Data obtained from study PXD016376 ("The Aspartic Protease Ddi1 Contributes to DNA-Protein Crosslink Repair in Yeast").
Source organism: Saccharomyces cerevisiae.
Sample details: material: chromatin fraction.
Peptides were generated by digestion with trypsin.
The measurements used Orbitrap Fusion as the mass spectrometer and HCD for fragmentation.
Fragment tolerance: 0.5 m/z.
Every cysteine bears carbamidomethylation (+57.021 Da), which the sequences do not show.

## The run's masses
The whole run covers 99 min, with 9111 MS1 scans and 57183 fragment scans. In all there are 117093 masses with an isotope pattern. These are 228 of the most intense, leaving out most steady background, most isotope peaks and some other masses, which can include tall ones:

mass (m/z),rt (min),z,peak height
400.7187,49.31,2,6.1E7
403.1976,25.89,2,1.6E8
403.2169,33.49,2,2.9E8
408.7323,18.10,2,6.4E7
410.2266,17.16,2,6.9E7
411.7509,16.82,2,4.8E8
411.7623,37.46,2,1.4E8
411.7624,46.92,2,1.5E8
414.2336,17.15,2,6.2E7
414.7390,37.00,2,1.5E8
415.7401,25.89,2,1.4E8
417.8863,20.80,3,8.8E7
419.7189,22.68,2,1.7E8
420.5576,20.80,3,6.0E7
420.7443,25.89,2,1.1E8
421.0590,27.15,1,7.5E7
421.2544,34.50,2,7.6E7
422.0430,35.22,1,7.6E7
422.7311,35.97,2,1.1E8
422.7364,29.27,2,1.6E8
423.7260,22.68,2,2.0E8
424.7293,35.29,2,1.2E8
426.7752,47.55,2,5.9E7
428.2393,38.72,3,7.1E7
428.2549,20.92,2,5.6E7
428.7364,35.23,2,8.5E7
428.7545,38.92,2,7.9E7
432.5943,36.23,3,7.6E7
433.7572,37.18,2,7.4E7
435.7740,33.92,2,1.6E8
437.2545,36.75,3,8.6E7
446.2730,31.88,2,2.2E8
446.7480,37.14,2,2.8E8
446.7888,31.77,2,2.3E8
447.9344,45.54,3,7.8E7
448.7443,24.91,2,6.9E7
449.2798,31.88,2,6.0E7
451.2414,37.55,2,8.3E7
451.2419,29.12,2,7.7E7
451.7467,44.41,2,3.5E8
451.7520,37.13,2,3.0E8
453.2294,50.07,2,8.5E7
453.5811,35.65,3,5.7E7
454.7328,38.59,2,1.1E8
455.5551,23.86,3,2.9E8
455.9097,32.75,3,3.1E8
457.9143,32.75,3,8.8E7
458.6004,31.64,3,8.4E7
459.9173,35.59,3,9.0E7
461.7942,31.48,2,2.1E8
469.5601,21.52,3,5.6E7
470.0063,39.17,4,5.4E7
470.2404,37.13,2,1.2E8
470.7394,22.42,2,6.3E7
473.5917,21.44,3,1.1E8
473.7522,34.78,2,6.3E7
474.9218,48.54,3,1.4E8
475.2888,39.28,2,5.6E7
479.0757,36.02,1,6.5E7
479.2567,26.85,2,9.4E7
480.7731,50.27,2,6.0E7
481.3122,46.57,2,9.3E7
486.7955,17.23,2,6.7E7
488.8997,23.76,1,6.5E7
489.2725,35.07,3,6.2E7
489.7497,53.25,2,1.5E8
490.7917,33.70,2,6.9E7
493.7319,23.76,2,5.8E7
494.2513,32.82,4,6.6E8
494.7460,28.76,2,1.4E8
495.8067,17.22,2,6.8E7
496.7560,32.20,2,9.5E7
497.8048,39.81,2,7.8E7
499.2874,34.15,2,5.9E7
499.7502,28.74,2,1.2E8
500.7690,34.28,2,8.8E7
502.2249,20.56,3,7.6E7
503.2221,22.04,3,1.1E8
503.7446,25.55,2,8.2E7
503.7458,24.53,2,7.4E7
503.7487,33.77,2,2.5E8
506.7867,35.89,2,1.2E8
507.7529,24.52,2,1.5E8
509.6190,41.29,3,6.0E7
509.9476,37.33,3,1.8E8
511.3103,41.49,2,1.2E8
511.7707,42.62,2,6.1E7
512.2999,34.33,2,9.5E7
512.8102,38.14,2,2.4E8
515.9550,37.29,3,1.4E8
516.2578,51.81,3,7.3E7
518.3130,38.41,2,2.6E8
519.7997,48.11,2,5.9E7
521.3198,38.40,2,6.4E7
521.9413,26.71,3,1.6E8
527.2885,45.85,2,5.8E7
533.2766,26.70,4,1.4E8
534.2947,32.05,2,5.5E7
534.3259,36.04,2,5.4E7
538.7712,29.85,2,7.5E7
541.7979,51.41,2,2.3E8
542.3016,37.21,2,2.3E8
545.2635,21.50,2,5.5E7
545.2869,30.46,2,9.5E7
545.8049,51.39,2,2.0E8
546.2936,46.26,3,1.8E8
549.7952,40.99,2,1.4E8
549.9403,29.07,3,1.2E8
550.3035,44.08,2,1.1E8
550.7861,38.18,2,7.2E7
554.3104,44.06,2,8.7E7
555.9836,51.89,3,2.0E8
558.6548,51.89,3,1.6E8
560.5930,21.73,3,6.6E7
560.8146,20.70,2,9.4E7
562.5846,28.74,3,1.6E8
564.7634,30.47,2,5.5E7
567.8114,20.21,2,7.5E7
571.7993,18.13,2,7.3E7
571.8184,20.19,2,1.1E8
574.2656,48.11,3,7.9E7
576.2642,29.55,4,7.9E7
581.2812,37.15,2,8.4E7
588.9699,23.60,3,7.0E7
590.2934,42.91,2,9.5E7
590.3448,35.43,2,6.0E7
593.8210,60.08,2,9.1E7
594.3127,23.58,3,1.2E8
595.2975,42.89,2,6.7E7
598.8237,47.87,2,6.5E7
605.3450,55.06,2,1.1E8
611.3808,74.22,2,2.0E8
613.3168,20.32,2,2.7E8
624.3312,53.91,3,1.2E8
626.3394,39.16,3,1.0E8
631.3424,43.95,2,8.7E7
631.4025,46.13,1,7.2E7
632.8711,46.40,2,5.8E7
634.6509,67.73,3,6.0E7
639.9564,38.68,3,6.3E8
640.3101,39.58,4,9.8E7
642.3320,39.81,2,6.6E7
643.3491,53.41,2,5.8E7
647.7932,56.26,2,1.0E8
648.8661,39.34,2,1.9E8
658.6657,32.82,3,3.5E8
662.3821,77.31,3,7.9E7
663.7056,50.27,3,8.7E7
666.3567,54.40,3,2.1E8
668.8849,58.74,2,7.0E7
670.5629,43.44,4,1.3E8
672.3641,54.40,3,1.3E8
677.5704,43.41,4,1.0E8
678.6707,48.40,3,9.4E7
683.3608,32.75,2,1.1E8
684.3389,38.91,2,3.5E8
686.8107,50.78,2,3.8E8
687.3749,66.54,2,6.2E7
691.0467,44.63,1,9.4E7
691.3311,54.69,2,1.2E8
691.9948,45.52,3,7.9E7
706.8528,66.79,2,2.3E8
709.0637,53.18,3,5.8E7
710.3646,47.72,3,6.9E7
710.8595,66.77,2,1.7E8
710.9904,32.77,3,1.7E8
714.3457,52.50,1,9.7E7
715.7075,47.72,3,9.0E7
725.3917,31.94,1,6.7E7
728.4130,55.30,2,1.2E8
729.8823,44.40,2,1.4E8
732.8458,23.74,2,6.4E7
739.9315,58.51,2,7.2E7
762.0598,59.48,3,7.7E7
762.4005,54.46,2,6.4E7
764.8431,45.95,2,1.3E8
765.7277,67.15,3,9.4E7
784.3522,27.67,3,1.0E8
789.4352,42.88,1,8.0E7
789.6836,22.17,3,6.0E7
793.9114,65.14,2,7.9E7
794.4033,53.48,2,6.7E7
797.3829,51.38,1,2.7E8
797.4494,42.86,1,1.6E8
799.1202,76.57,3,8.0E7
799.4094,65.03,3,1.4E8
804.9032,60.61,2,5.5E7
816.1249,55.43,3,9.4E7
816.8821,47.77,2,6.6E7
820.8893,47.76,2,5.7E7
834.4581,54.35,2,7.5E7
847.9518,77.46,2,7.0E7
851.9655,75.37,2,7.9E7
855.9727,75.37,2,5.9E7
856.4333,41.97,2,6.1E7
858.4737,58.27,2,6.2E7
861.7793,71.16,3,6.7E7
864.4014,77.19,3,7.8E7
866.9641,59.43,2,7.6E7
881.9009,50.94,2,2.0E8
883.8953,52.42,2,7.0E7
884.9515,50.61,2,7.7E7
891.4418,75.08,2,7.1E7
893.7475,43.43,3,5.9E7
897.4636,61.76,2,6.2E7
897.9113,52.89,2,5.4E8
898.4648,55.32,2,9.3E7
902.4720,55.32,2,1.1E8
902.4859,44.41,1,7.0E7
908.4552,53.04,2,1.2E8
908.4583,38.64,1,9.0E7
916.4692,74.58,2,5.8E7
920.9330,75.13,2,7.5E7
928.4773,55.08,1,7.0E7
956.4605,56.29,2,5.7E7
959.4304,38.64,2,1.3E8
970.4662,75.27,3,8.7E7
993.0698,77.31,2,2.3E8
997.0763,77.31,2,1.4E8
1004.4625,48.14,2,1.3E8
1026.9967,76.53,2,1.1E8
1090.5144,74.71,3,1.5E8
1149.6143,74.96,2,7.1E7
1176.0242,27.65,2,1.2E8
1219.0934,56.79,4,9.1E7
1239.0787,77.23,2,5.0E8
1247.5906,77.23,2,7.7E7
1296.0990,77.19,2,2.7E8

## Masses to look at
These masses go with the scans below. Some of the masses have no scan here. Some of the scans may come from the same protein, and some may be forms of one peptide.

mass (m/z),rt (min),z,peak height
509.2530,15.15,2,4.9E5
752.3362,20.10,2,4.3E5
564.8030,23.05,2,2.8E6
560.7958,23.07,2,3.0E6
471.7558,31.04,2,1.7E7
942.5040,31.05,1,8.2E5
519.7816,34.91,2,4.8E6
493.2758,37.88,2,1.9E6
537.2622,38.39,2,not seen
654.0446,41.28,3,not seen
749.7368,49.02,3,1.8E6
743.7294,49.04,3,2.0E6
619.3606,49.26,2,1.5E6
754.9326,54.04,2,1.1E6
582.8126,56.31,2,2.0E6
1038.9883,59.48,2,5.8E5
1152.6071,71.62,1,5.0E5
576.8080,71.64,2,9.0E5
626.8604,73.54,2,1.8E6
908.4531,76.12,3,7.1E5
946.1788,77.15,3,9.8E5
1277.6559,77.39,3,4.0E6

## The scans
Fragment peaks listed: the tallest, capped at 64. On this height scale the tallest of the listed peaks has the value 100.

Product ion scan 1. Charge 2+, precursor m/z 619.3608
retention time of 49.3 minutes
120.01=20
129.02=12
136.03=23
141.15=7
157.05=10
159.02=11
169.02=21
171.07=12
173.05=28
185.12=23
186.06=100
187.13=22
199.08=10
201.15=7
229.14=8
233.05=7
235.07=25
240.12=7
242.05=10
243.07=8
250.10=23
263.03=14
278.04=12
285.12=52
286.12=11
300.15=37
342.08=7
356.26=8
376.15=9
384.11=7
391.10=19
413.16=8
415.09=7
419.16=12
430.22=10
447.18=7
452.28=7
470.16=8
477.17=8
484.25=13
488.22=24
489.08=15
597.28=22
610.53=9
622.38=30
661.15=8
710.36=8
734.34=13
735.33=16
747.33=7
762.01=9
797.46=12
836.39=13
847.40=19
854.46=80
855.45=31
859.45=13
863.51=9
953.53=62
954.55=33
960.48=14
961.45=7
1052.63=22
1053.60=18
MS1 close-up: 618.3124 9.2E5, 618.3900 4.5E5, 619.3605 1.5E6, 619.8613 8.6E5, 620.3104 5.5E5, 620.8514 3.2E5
Proposed peptides:
* GQVVGSIIALDR(+10) (0.99)
Protein: Orotate phosphoribosyltransferase 1 (URA5, P13298)
Peak assignments:
ion	m/z
b2	186.06
y8	854.46
y9	953.53
b3	285.12
y2	300.15
y9+i	954.55
y8+i	855.45
y1	185.12
y5	597.28
y10	1052.63
b2-NH3	169.02
y4	484.25
y7	797.46
precursor-H2O²⁺	610.53
y3	413.16
y6	710.36
y9²⁺	477.17
b4	384.11

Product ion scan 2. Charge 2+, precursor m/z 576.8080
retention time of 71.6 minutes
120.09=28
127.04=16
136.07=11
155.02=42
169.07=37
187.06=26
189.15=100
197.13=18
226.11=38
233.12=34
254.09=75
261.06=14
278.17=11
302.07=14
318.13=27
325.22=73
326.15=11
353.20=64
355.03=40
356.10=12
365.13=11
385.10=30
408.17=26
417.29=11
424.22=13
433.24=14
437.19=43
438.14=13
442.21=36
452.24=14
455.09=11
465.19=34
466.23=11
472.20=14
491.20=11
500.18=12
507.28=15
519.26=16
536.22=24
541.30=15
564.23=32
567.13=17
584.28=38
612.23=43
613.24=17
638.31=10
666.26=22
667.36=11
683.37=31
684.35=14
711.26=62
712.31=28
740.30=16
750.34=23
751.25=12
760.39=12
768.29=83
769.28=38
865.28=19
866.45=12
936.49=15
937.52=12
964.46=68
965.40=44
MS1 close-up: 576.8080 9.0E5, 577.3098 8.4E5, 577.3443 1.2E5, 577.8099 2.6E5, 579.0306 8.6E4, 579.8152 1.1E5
Proposed peptides:
* FGPYFVGPVVA (0.99)
Protein: Proteasome subunit beta type-3 (PUP3, P25451)
Peak assignments:
ion	m/z
y2	189.15
b7	768.29
b9	964.46
b6	711.26
b9+i	965.40
a4	437.19
b5	612.23
b7+i	769.28
y5	442.21
b4	465.19
y4	385.10
b6+i	712.31
b2-H2O	187.06
b7-H2O	750.34
b8	865.28
b5+i	613.24
a7	740.30
a9	936.49
y6	541.30
b3	302.07
b7-H2O+i	751.25
b8+i	866.45
Imm-Y	136.07
b4+i	466.23

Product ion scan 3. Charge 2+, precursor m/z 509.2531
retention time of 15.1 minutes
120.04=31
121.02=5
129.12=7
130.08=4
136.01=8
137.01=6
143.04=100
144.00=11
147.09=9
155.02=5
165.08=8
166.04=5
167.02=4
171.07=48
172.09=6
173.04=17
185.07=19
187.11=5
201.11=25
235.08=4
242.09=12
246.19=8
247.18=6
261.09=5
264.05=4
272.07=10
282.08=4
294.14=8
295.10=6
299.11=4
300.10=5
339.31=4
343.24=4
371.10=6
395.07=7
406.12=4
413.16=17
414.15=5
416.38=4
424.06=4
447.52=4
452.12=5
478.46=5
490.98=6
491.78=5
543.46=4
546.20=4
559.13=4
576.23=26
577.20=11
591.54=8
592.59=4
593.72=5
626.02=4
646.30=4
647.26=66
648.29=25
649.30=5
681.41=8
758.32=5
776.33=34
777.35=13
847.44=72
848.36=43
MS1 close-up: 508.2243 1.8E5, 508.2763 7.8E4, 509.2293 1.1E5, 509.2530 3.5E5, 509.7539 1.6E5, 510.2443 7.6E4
Proposed peptides:
* AVAEAYNNR(+10) (0.99)
Protein: 26S proteasome regulatory subunit RPN6 (RPN6, Q12377)
Peak assignments:
ion	m/z
a2	143.04
y7	847.44
y5	647.26
b2	171.07
y7+i	848.36
y6	776.33
y4	576.23
y5+i	648.29
y1	185.07
y3	413.16
y6+i	777.35
b3	242.09
y4+i	577.20
Imm-Y	136.01
b4	371.10
y6-H2O	758.32
y2	299.11
y2-NH3	282.08

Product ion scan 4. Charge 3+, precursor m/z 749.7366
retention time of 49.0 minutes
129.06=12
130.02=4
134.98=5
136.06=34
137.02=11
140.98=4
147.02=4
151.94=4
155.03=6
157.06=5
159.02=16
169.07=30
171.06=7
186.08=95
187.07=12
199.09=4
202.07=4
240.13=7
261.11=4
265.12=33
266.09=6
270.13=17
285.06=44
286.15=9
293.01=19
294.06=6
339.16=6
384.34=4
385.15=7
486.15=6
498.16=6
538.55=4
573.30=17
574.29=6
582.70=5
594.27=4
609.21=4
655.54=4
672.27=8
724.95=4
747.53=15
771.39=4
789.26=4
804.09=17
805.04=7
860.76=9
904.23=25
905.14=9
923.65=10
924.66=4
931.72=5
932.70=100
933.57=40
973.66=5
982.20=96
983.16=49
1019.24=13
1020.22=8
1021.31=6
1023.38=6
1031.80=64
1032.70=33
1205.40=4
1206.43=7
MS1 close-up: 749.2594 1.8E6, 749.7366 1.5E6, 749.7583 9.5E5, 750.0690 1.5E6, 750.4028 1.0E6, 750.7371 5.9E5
Compared with scan 1, the neutral mass is about 1009.48 Da heavier. The peaks in common include scan 1's b2, b3 and b4. Shifted by that mass, divided by the ion's charge: scan 1's y9²⁺ to 982.20 (y18²⁺ here).
Proposed peptides:
* GQVVGSIIALDR(+10)QEVVSTDDK(+8) (0.99)
Protein: Orotate phosphoribosyltransferase 1 (URA5, P13298)
Peak assignments:
ion	m/z
y17²⁺	932.70
y18²⁺	982.20
b2	186.08
y19²⁺	1031.80
b3	285.06
y2²⁺	136.06
b2-NH3	169.07
y16²⁺	904.23
y14²⁺	804.09
y2	270.13
y5	573.30
y13²⁺	747.53
y15²⁺	860.76
y6	672.27
y3	385.15
y1	155.03
y4	486.15
y5+i	574.29
y11²⁺	655.54
b4	384.34
y7	771.39

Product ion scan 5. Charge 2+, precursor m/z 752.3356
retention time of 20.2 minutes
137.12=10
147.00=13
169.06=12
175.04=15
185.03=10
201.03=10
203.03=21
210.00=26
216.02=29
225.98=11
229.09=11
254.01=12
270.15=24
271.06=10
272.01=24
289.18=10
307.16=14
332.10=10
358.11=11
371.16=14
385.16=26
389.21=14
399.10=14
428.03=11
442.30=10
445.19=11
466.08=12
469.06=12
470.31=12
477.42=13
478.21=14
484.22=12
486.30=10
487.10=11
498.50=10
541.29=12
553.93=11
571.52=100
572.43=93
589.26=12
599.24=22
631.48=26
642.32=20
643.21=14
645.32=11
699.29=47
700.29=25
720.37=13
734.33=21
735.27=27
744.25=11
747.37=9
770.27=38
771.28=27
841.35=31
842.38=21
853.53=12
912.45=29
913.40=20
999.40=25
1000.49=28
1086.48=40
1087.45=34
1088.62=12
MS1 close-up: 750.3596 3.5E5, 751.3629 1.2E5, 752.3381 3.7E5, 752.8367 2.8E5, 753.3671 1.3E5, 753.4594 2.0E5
Proposed peptides:
* DSSQSSAAAGASVDDK(+8) (0.99)
Protein: 26S proteasome regulatory subunit RPN6 (RPN6, Q12377)
Peak assignments:
ion	m/z
y7	699.29
y12	1086.48
y8	770.27
y12+i	1087.45
y9	841.35
y10	912.45
y3	385.16
y11	999.40
y7+i	700.29
b3-H2O	272.01
y2	270.15
b8	734.33
b2	203.03
y9+i	842.38
y6	642.32
y10+i	913.40
a2	175.04
y4	484.22
b5-H2O	487.10
b7-H2O	645.32
b2-H2O	185.03
y1-H2O	137.12

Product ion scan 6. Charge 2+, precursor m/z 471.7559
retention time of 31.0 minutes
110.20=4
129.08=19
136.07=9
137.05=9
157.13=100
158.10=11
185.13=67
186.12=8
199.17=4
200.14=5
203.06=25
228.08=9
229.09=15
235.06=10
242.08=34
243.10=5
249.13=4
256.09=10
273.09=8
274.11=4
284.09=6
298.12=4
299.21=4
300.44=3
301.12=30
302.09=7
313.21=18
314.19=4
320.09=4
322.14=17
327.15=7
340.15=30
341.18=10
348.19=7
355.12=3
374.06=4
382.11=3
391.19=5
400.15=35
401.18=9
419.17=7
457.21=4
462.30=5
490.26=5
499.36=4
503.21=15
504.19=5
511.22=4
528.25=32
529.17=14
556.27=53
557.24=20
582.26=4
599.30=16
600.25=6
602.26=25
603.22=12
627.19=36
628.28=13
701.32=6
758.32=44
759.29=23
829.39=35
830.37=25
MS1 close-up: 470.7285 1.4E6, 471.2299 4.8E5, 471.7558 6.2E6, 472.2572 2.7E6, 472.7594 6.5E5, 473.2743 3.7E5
Proposed peptides:
* IAGVVYHPS (0.99)
Protein: Small ribosomal subunit protein eS8A (RPS8A, P0CX39)
Peak assignments:
ion	m/z
a2	157.13
b2	185.13
y7	758.32
y8	829.39
b3	242.08
y3	340.15
y5	602.26
y2	203.06
y7+i	759.29
a4	313.21
y3-H2O	322.14
y4	503.21
Imm-Y	136.07
y6	701.32
y4+i	504.19

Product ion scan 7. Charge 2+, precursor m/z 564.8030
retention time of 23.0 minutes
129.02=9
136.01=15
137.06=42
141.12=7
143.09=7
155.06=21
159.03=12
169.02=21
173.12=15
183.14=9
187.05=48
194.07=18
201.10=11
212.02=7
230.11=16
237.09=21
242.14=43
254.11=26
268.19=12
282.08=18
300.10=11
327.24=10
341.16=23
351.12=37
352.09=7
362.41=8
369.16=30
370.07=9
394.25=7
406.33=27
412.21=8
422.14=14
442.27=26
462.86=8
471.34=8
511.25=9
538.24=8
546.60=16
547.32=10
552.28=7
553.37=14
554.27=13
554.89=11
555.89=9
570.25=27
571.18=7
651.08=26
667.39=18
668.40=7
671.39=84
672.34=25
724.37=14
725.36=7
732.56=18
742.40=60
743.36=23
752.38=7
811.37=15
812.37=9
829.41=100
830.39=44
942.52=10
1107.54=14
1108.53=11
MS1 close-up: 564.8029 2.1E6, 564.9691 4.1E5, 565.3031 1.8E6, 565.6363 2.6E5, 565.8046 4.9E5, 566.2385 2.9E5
Proposed peptides:
* EGLSATQTVSK(+8) (0.99)
Protein: Orotate phosphoribosyltransferase 1 (URA5, P13298)
Peak assignments:
ion	m/z
y8	829.41
y6	671.39
y7	742.40
b2	187.05
y8+i	830.39
y2	242.14
y1-H2O	137.06
b4-H2O	369.16
y5	570.25
y4	442.27
y6+i	672.34
y3	341.16
y7+i	743.36
b2-H2O	169.02
y1	155.06
b3-H2O	282.08
y7-H2O	724.37
a2	159.03
b3	300.10
y9	942.52
b4-H2O+i	370.07
y5-H2O	552.28
y5+i	571.18

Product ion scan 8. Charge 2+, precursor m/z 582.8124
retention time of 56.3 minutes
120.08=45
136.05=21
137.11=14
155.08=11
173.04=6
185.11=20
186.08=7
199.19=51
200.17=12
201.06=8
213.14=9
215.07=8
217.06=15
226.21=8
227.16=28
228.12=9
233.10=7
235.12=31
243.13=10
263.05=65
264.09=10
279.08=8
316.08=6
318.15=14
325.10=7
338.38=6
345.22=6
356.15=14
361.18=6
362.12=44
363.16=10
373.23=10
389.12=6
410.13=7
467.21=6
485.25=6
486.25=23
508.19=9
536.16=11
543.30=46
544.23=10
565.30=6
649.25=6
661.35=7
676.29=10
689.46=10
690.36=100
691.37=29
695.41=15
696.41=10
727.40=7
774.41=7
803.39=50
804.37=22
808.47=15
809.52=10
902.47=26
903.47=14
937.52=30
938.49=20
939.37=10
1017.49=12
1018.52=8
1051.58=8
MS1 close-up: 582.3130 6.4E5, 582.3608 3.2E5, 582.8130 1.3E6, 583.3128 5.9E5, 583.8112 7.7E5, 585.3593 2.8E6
Proposed peptides:
* FDVIFGPAYK(+8) (0.99)
Protein: Orotate phosphoribosyltransferase 1 (URA5, P13298) (or a close relative)
Peak assignments:
ion	m/z
y6	690.36
b2	263.05
y7	803.39
y5	543.30
b3	362.12
a2	235.12
y6+i	691.37
y8	902.47
y4	486.25
y7+i	804.37
Imm-Y	136.05
y8+i	903.47
y2	318.15
y9	1017.49
y1	155.08
y5+i	544.23
b3+i	363.16
y9+i	1018.52
b6-H2O	661.35
y3	389.12

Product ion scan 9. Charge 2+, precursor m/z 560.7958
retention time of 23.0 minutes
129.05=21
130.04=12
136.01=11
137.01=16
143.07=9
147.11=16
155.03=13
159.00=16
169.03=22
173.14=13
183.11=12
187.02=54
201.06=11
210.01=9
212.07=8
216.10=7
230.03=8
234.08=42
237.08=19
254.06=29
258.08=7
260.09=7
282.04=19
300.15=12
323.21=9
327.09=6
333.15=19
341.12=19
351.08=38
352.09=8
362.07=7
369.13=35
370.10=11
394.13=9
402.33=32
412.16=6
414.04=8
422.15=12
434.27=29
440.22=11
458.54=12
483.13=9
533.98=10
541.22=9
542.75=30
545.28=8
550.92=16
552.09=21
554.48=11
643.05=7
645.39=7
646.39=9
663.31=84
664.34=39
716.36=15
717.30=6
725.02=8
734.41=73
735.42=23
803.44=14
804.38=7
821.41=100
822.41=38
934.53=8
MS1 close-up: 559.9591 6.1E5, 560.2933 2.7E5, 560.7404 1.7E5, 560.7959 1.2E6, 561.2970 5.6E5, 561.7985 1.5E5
Relative to scan 7, this peptide measures about 8.01 Da lighter. The peaks in common include that scan's b2 and b3. Moved by the same mass: that scan's y1 to 147.11, y2 to 234.08, y3 to 333.15, y4 to 434.27, y6 to 663.31.
Proposed peptides:
* EGLSATQTVSK (0.99)
Protein: Orotate phosphoribosyltransferase 1 (URA5, P13298)
Peak assignments:
ion	m/z
y8	821.41
y6	663.31
y7	734.41
b2	187.02
y2	234.08
y6+i	664.34
y8+i	822.41
b4-H2O	369.13
y4	434.27
y7+i	735.42
b2-H2O	169.03
y1-H2O	129.05
y3	333.15
y1	147.11
a2	159.00
y7-H2O	716.36
y8-H2O	803.44
b3	300.15
b5-H2O	440.22
b4-H2O+i	370.10
b6-H2O	541.22
y5-NH3	545.28
y9	934.53
y2-H2O	216.10
y6-H2O	645.39

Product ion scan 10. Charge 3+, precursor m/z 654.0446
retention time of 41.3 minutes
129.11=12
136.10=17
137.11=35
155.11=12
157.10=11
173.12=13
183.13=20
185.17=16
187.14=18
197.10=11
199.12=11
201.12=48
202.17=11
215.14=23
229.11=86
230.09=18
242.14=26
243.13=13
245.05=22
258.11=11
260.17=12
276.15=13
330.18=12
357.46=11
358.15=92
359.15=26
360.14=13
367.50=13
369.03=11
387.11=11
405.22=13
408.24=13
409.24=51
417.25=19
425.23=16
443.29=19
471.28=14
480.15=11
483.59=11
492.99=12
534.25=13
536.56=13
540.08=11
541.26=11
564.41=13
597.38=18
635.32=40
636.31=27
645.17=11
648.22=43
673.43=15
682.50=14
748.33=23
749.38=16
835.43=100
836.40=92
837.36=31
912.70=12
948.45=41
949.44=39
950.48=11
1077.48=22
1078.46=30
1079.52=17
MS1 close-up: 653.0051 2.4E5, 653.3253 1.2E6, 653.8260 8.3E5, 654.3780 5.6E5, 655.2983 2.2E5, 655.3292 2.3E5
Proposed peptides:
* K(+8)LDDK(+8)PSLVDVHLLESK(+8) (0.99)
Protein: 26S proteasome regulatory subunit RPN6 (RPN6, Q12377)
Peak assignments:
ion	m/z
precursor-H2O³⁺	648.22
y8	948.45
y1-H2O	137.11
y2	242.14
b3²⁺	183.13
y5	597.38
b12²⁺	682.50
b10²⁺	564.41
y1	155.11
y16²⁺	912.70
b4	480.15
b6²⁺	357.46

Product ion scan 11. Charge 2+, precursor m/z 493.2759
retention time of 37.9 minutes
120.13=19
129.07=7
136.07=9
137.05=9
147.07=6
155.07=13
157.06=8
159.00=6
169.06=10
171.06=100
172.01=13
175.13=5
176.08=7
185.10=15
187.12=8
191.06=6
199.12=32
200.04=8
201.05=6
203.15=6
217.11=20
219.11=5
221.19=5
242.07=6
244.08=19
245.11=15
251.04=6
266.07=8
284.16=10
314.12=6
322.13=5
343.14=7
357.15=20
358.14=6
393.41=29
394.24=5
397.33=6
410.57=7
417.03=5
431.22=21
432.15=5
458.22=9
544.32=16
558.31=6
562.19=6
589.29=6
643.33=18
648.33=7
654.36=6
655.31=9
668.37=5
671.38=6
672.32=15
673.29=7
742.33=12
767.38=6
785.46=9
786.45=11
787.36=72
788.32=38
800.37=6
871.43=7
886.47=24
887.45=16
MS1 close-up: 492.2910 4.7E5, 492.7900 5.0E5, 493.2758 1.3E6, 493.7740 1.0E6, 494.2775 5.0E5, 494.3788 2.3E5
Proposed peptides:
* VVDQLFEK(+8) (0.99)
Protein: 26S proteasome regulatory subunit RPN6 (RPN6, Q12377)
Peak assignments:
ion	m/z
a2	171.06
y6	787.36
y6+i	788.32
b2	199.12
y7	886.47
y3	431.22
Imm-F	120.13
y7+i	887.45
y4	544.32
y5	672.32
y1	155.07
y2	284.16
y5-NH3	655.31
y2-H2O	266.07
y5+i	673.29
b3	314.12
y5-H2O	654.36
y3+i	432.15

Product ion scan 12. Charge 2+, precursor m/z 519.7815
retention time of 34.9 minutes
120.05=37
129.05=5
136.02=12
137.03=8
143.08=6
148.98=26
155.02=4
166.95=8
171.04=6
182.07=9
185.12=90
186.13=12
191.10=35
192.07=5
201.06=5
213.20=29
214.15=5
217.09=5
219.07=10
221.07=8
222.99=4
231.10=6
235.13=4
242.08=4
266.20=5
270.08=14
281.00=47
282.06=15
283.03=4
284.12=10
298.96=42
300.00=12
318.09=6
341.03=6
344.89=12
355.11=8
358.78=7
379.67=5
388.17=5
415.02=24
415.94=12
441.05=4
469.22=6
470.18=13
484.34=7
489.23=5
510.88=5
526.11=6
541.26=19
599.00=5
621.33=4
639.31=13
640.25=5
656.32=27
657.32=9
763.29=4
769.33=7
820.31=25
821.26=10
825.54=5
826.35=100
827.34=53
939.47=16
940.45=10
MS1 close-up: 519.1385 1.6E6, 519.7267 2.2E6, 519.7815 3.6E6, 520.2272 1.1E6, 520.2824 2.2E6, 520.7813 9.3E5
Proposed peptides:
* VLGIDAGEEK(+8) (0.99)
Protein: Alcohol dehydrogenase 3, mitochondrial (ADH3, P07246)
Peak assignments:
ion	m/z
y8	826.35
a2	185.12
y8+i	827.34
b2	213.20
y6	656.32
y5	541.26
y9	939.47
b3	270.08
y4	470.18
y6-NH3	639.31
y9+i	940.45
y2	284.12
y6+i	657.32
y7	769.33
y6-NH3+i	640.25
precursor-H2O²⁺	510.88
y2-H2O	266.20
y1	155.02
a3	242.08

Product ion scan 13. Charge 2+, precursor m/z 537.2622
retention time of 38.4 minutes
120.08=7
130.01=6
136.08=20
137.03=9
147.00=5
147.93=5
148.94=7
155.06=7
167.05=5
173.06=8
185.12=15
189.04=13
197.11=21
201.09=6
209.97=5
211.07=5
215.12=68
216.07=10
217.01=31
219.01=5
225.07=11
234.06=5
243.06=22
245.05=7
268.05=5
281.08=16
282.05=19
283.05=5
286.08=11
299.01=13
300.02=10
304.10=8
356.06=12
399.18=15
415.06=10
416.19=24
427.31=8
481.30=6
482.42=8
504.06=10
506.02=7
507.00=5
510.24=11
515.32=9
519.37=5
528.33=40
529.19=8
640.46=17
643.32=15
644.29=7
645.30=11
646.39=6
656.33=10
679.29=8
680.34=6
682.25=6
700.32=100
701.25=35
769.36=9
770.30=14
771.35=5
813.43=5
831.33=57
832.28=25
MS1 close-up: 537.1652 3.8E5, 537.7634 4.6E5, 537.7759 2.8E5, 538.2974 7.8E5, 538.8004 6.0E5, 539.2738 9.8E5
Proposed peptides:
* ELMGDELTR(+10) (0.99)
Protein: 26S proteasome regulatory subunit RPN6 (RPN6, Q12377)
Peak assignments:
ion	m/z
y6	700.32
a2	215.12
y7	831.33
y6+i	701.25
y7+i	832.28
y7²⁺	416.19
b2	243.06
y1	185.12
y3	399.18
y5	643.32
b7-H2O	770.30
b3-H2O	356.06
b2-H2O	225.07
y2	286.08
y4-H2O	510.24
y5+i	644.29
y6-H2O	682.25
y7-H2O	813.43
b7-H2O+i	771.35
y1-H2O	167.05
y2-H2O	268.05

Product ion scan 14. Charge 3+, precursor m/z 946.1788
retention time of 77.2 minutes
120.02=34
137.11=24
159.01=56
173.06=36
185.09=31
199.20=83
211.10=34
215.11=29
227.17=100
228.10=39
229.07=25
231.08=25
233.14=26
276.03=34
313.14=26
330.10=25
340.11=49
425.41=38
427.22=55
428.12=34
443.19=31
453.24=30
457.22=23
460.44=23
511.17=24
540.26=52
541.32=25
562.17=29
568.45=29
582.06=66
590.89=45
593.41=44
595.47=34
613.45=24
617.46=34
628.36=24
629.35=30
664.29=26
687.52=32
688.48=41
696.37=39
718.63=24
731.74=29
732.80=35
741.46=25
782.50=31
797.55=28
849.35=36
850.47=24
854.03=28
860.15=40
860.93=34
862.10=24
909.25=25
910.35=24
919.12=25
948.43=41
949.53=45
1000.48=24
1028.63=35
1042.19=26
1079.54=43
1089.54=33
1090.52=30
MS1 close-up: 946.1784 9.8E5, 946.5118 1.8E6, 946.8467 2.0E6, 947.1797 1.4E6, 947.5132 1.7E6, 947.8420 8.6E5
Proposed peptides:
* R(+10)ILIIDDVMTAGTAINEAFEIISNAK(+8) (0.90)
Protein: Orotate phosphoribosyltransferase 1 (URA5, P13298)
Peak assignments:
ion	m/z
y4	427.22
y5	540.26
y3	340.11
b10²⁺	590.89
b9	1079.54
b8	948.43
b7²⁺	425.41
b7	849.35
Imm-F	120.02
y7	782.50
b14-H2O²⁺	731.74
b15²⁺	797.55
b17²⁺	919.12
b7+i	850.47
y1-H2O	137.11
y9	1000.48

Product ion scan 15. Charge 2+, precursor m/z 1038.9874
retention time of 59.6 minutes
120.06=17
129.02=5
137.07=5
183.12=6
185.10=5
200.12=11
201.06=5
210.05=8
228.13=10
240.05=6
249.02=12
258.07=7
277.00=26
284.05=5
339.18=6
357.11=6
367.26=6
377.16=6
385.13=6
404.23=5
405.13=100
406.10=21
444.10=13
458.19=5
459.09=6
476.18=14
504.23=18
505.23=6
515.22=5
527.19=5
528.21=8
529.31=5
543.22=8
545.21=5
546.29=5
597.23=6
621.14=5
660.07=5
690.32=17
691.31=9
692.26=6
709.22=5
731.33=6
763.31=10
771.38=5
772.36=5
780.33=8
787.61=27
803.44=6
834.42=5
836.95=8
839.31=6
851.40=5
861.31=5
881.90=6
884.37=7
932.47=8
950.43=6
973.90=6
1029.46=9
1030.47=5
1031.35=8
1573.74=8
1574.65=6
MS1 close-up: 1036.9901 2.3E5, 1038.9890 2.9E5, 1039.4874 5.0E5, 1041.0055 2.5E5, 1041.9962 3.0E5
Proposed peptides:
* FEQVPDSLDDQIFVCEK(+8) (0.99)
Protein: 26S proteasome regulatory subunit RPN6 (RPN6, Q12377)
Peak assignments:
ion	m/z
b3	405.13
y13²⁺	787.61
b2	277.00
b3+i	406.10
b4	504.23
y5	690.32
a4	476.18
y3	444.10
a2	249.02
y8-NH3	1029.46
y5+i	691.31
y13	1573.74
y4	543.22
b9	1031.35
y14²⁺	836.95
a3	377.16
y13+i	1574.65
b4+i	505.23
y8-NH3+i	1030.47
y1-H2O	137.07
y2	284.05

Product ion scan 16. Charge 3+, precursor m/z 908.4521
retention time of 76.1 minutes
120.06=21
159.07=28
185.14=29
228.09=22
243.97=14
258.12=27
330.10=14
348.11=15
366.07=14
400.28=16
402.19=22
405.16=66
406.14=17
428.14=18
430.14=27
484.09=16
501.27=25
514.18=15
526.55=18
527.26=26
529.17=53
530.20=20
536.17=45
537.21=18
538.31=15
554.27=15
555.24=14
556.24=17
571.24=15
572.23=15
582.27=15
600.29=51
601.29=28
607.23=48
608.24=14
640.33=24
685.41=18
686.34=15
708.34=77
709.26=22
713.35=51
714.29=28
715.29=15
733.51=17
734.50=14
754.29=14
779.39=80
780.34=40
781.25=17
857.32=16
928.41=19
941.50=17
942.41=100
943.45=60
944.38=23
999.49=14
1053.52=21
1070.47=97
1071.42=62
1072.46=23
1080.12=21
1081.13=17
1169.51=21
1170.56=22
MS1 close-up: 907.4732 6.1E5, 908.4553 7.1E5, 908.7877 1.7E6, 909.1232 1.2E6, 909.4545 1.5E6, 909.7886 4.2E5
Proposed peptides:
* AGDWVAISGAAGGLGSLAVQYATAMGYR(+10) (0.99)
Protein: Alcohol dehydrogenase 3, mitochondrial (ADH3, P07246)
Peak assignments:
ion	m/z
y8	942.41
y9	1070.47
y7	779.39
y6	708.34
y3	405.16
y9+i	1071.42
y8+i	943.45
b5	529.17
b7	713.35
b6	600.29
y5	607.23
y4	536.17
y7+i	780.34
y1	185.14
Imm-W	159.07
b7+i	714.29
b4	430.14
y6+i	709.26
a4	402.19
y10	1169.51
y22-H2O²⁺ or y9-NH3	1053.52
b5+i	530.20
b10	928.41
y4+i	537.21
y3+i	406.14
b17-H2O²⁺	733.51
b9	857.32
y2	348.11
b6-H2O	582.27
a6	572.23
y5+i	608.24
b11	999.49
y2-H2O	330.10
b3	243.97

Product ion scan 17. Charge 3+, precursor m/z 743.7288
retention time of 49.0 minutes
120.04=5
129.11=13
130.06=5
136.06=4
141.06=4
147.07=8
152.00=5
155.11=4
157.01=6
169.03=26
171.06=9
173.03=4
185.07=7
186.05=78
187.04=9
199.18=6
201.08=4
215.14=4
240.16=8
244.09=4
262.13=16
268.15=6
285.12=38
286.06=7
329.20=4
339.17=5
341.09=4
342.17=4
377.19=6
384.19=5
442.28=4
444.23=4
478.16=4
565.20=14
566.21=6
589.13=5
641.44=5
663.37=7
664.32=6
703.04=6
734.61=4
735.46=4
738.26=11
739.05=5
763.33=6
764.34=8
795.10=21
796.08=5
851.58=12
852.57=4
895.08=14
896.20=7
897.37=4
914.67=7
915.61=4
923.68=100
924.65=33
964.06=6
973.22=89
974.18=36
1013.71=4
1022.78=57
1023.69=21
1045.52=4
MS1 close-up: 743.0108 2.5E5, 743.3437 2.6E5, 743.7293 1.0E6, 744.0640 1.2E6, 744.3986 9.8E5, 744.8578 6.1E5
Against scan 4, the neutral mass is about 18.02 Da lighter. Shared peaks include scan 4's b2, b3 and b4. Moved by the same mass, divided by the ion's charge: that scan's y13²⁺ to 738.26, y14²⁺ to 795.10, y15²⁺ to 851.58, y16²⁺ to 895.08, y17²⁺ to 923.68.
Proposed peptides:
* GQVVGSIIALDRQEVVSTDDK (0.99)
Protein: Orotate phosphoribosyltransferase 1 (URA5, P13298)
Peak assignments:
ion	m/z
y17²⁺	923.68
y18²⁺	973.22
b2	186.05
y19²⁺	1022.78
b3	285.12
b2-NH3	169.03
y14²⁺	795.10
y2	262.13
y16²⁺	895.08
y5	565.20
y1-H2O	129.11
y15²⁺	851.58
y13²⁺	738.26
y1	147.07
y3	377.19
y12²⁺	703.04
y5+i	566.21
b3-NH3	268.15
y7	763.33
b7	641.44
b4	384.19
y2-H2O	244.09
y4	478.16

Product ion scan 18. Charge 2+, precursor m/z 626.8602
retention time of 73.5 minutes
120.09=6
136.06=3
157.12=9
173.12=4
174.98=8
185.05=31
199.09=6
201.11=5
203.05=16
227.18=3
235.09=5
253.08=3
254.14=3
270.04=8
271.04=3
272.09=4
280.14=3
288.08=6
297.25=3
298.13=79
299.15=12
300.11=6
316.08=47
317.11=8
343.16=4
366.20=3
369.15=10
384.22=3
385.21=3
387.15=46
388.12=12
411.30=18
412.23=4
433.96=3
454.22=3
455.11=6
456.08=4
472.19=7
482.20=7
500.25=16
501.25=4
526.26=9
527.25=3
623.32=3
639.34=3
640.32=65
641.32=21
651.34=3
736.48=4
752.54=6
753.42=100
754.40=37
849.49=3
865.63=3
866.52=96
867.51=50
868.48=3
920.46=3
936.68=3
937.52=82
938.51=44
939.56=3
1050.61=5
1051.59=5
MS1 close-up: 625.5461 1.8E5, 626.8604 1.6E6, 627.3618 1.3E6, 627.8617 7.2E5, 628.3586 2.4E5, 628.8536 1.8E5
Proposed peptides:
* DSLALINDLLR(+10) (0.99)
Protein: 26S proteasome regulatory subunit RPN6 (RPN6, Q12377)
Peak assignments:
ion	m/z
y6	753.42
y7	866.52
y8	937.52
y2	298.13
y5	640.32
y7+i	867.51
b3	316.08
b4	387.15
y8+i	938.51
y6+i	754.40
y1	185.05
y5+i	641.32
y3	411.30
b2	203.05
b5	500.25
b4+i	388.12
b4-H2O	369.15
y4	526.26
a2	174.98
b5-H2O	482.20
a3	288.08
b5+i	501.25
y3+i	412.23
y6-NH3	736.48
y8-NH3	920.46
y5-NH3	623.32
y4+i	527.25
y7-NH3	849.49
y2-H2O	280.14

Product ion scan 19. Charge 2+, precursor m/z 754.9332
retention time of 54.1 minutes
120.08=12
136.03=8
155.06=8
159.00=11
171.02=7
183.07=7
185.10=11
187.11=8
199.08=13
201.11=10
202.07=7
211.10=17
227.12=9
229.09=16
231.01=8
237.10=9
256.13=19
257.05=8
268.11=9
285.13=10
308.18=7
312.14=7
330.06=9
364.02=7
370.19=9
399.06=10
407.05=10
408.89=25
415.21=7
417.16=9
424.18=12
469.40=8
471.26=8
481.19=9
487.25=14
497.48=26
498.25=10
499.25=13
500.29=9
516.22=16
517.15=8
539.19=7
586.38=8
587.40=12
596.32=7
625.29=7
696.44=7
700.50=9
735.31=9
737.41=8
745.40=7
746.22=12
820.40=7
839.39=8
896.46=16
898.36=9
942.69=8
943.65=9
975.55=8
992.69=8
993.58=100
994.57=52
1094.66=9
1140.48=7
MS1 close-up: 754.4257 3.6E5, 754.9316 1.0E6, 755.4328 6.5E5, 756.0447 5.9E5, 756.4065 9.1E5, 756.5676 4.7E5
Proposed peptides:
* VSNNTPPVLFATLK(+8) (0.99)
Protein: Actin-related protein 2/3 complex subunit 1 (ARC40, P38328)
Peak assignments:
ion	m/z
y9	993.58
y9+i	994.57
y9²⁺	497.48
y8	896.46
b5	516.22
b5-NH3	499.25
y5	587.40
Imm-F	120.08
a2	159.00
y10	1094.66
y6	700.50
y2	268.11
b2	187.11
y1	155.06
y9-H2O	975.55
b4	415.21
b6-NH3	596.32
b11	1140.48
y13-H2O²⁺	696.44

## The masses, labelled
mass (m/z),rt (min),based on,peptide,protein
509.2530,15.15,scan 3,AVAEAYNNR(+10),RPN6
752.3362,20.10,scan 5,DSSQSSAAAGASVDDK(+8),RPN6
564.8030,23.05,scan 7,EGLSATQTVSK(+8),URA5
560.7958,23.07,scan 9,EGLSATQTVSK,URA5
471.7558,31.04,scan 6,IAGVVYHPS,RPS8A
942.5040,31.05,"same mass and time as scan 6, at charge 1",IAGVVYHPS,RPS8A
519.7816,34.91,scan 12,VLGIDAGEEK(+8),ADH3
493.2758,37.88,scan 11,VVDQLFEK(+8),RPN6
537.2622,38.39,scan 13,ELMGDELTR(+10),RPN6
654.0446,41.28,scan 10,K(+8)LDDK(+8)PSLVDVHLLESK(+8),RPN6
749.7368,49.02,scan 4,GQVVGSIIALDR(+10)QEVVSTDDK(+8),URA5
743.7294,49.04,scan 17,GQVVGSIIALDRQEVVSTDDK,URA5
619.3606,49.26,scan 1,GQVVGSIIALDR(+10),URA5
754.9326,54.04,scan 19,VSNNTPPVLFATLK(+8),ARC40
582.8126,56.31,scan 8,FDVIFGPAYK(+8),URA5 (or a close relative)
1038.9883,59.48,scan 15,FEQVPDSLDDQIFVCEK(+8),RPN6
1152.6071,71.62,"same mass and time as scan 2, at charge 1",FGPYFVGPVVA,PUP3
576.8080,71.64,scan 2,FGPYFVGPVVA,PUP3
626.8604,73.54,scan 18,DSLALINDLLR(+10),RPN6
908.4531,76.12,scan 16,AGDWVAISGAAGGLGSLAVQYATAMGYR(+10),ADH3
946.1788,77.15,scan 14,R(+10)ILIIDDVMTAGTAINEAFEIISNAK(+8),URA5
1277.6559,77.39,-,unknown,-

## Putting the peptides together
- Scans 1, 4, 7, 8, 9, 14 and 17: 5 peptides of Orotate phosphoribosyltransferase 1 (URA5, P13298). These scans cover residues 68-77 and 127-184 of its 226 residues. 1 of the peptides could also come from a close relative.
- Scans 3, 5, 10, 11, 13, 15 and 18: 7 peptides of 26S proteasome regulatory subunit RPN6 (RPN6, Q12377). These scans cover residues 34-49, 104-120, 153-163, 167-183, 301-309, 324-332 and 422-429 of its 434 residues.
- Scans 12 and 16: 2 peptides of Alcohol dehydrogenase 3, mitochondrial (ADH3, P07246). These scans cover residues 197-234 of its 375 residues.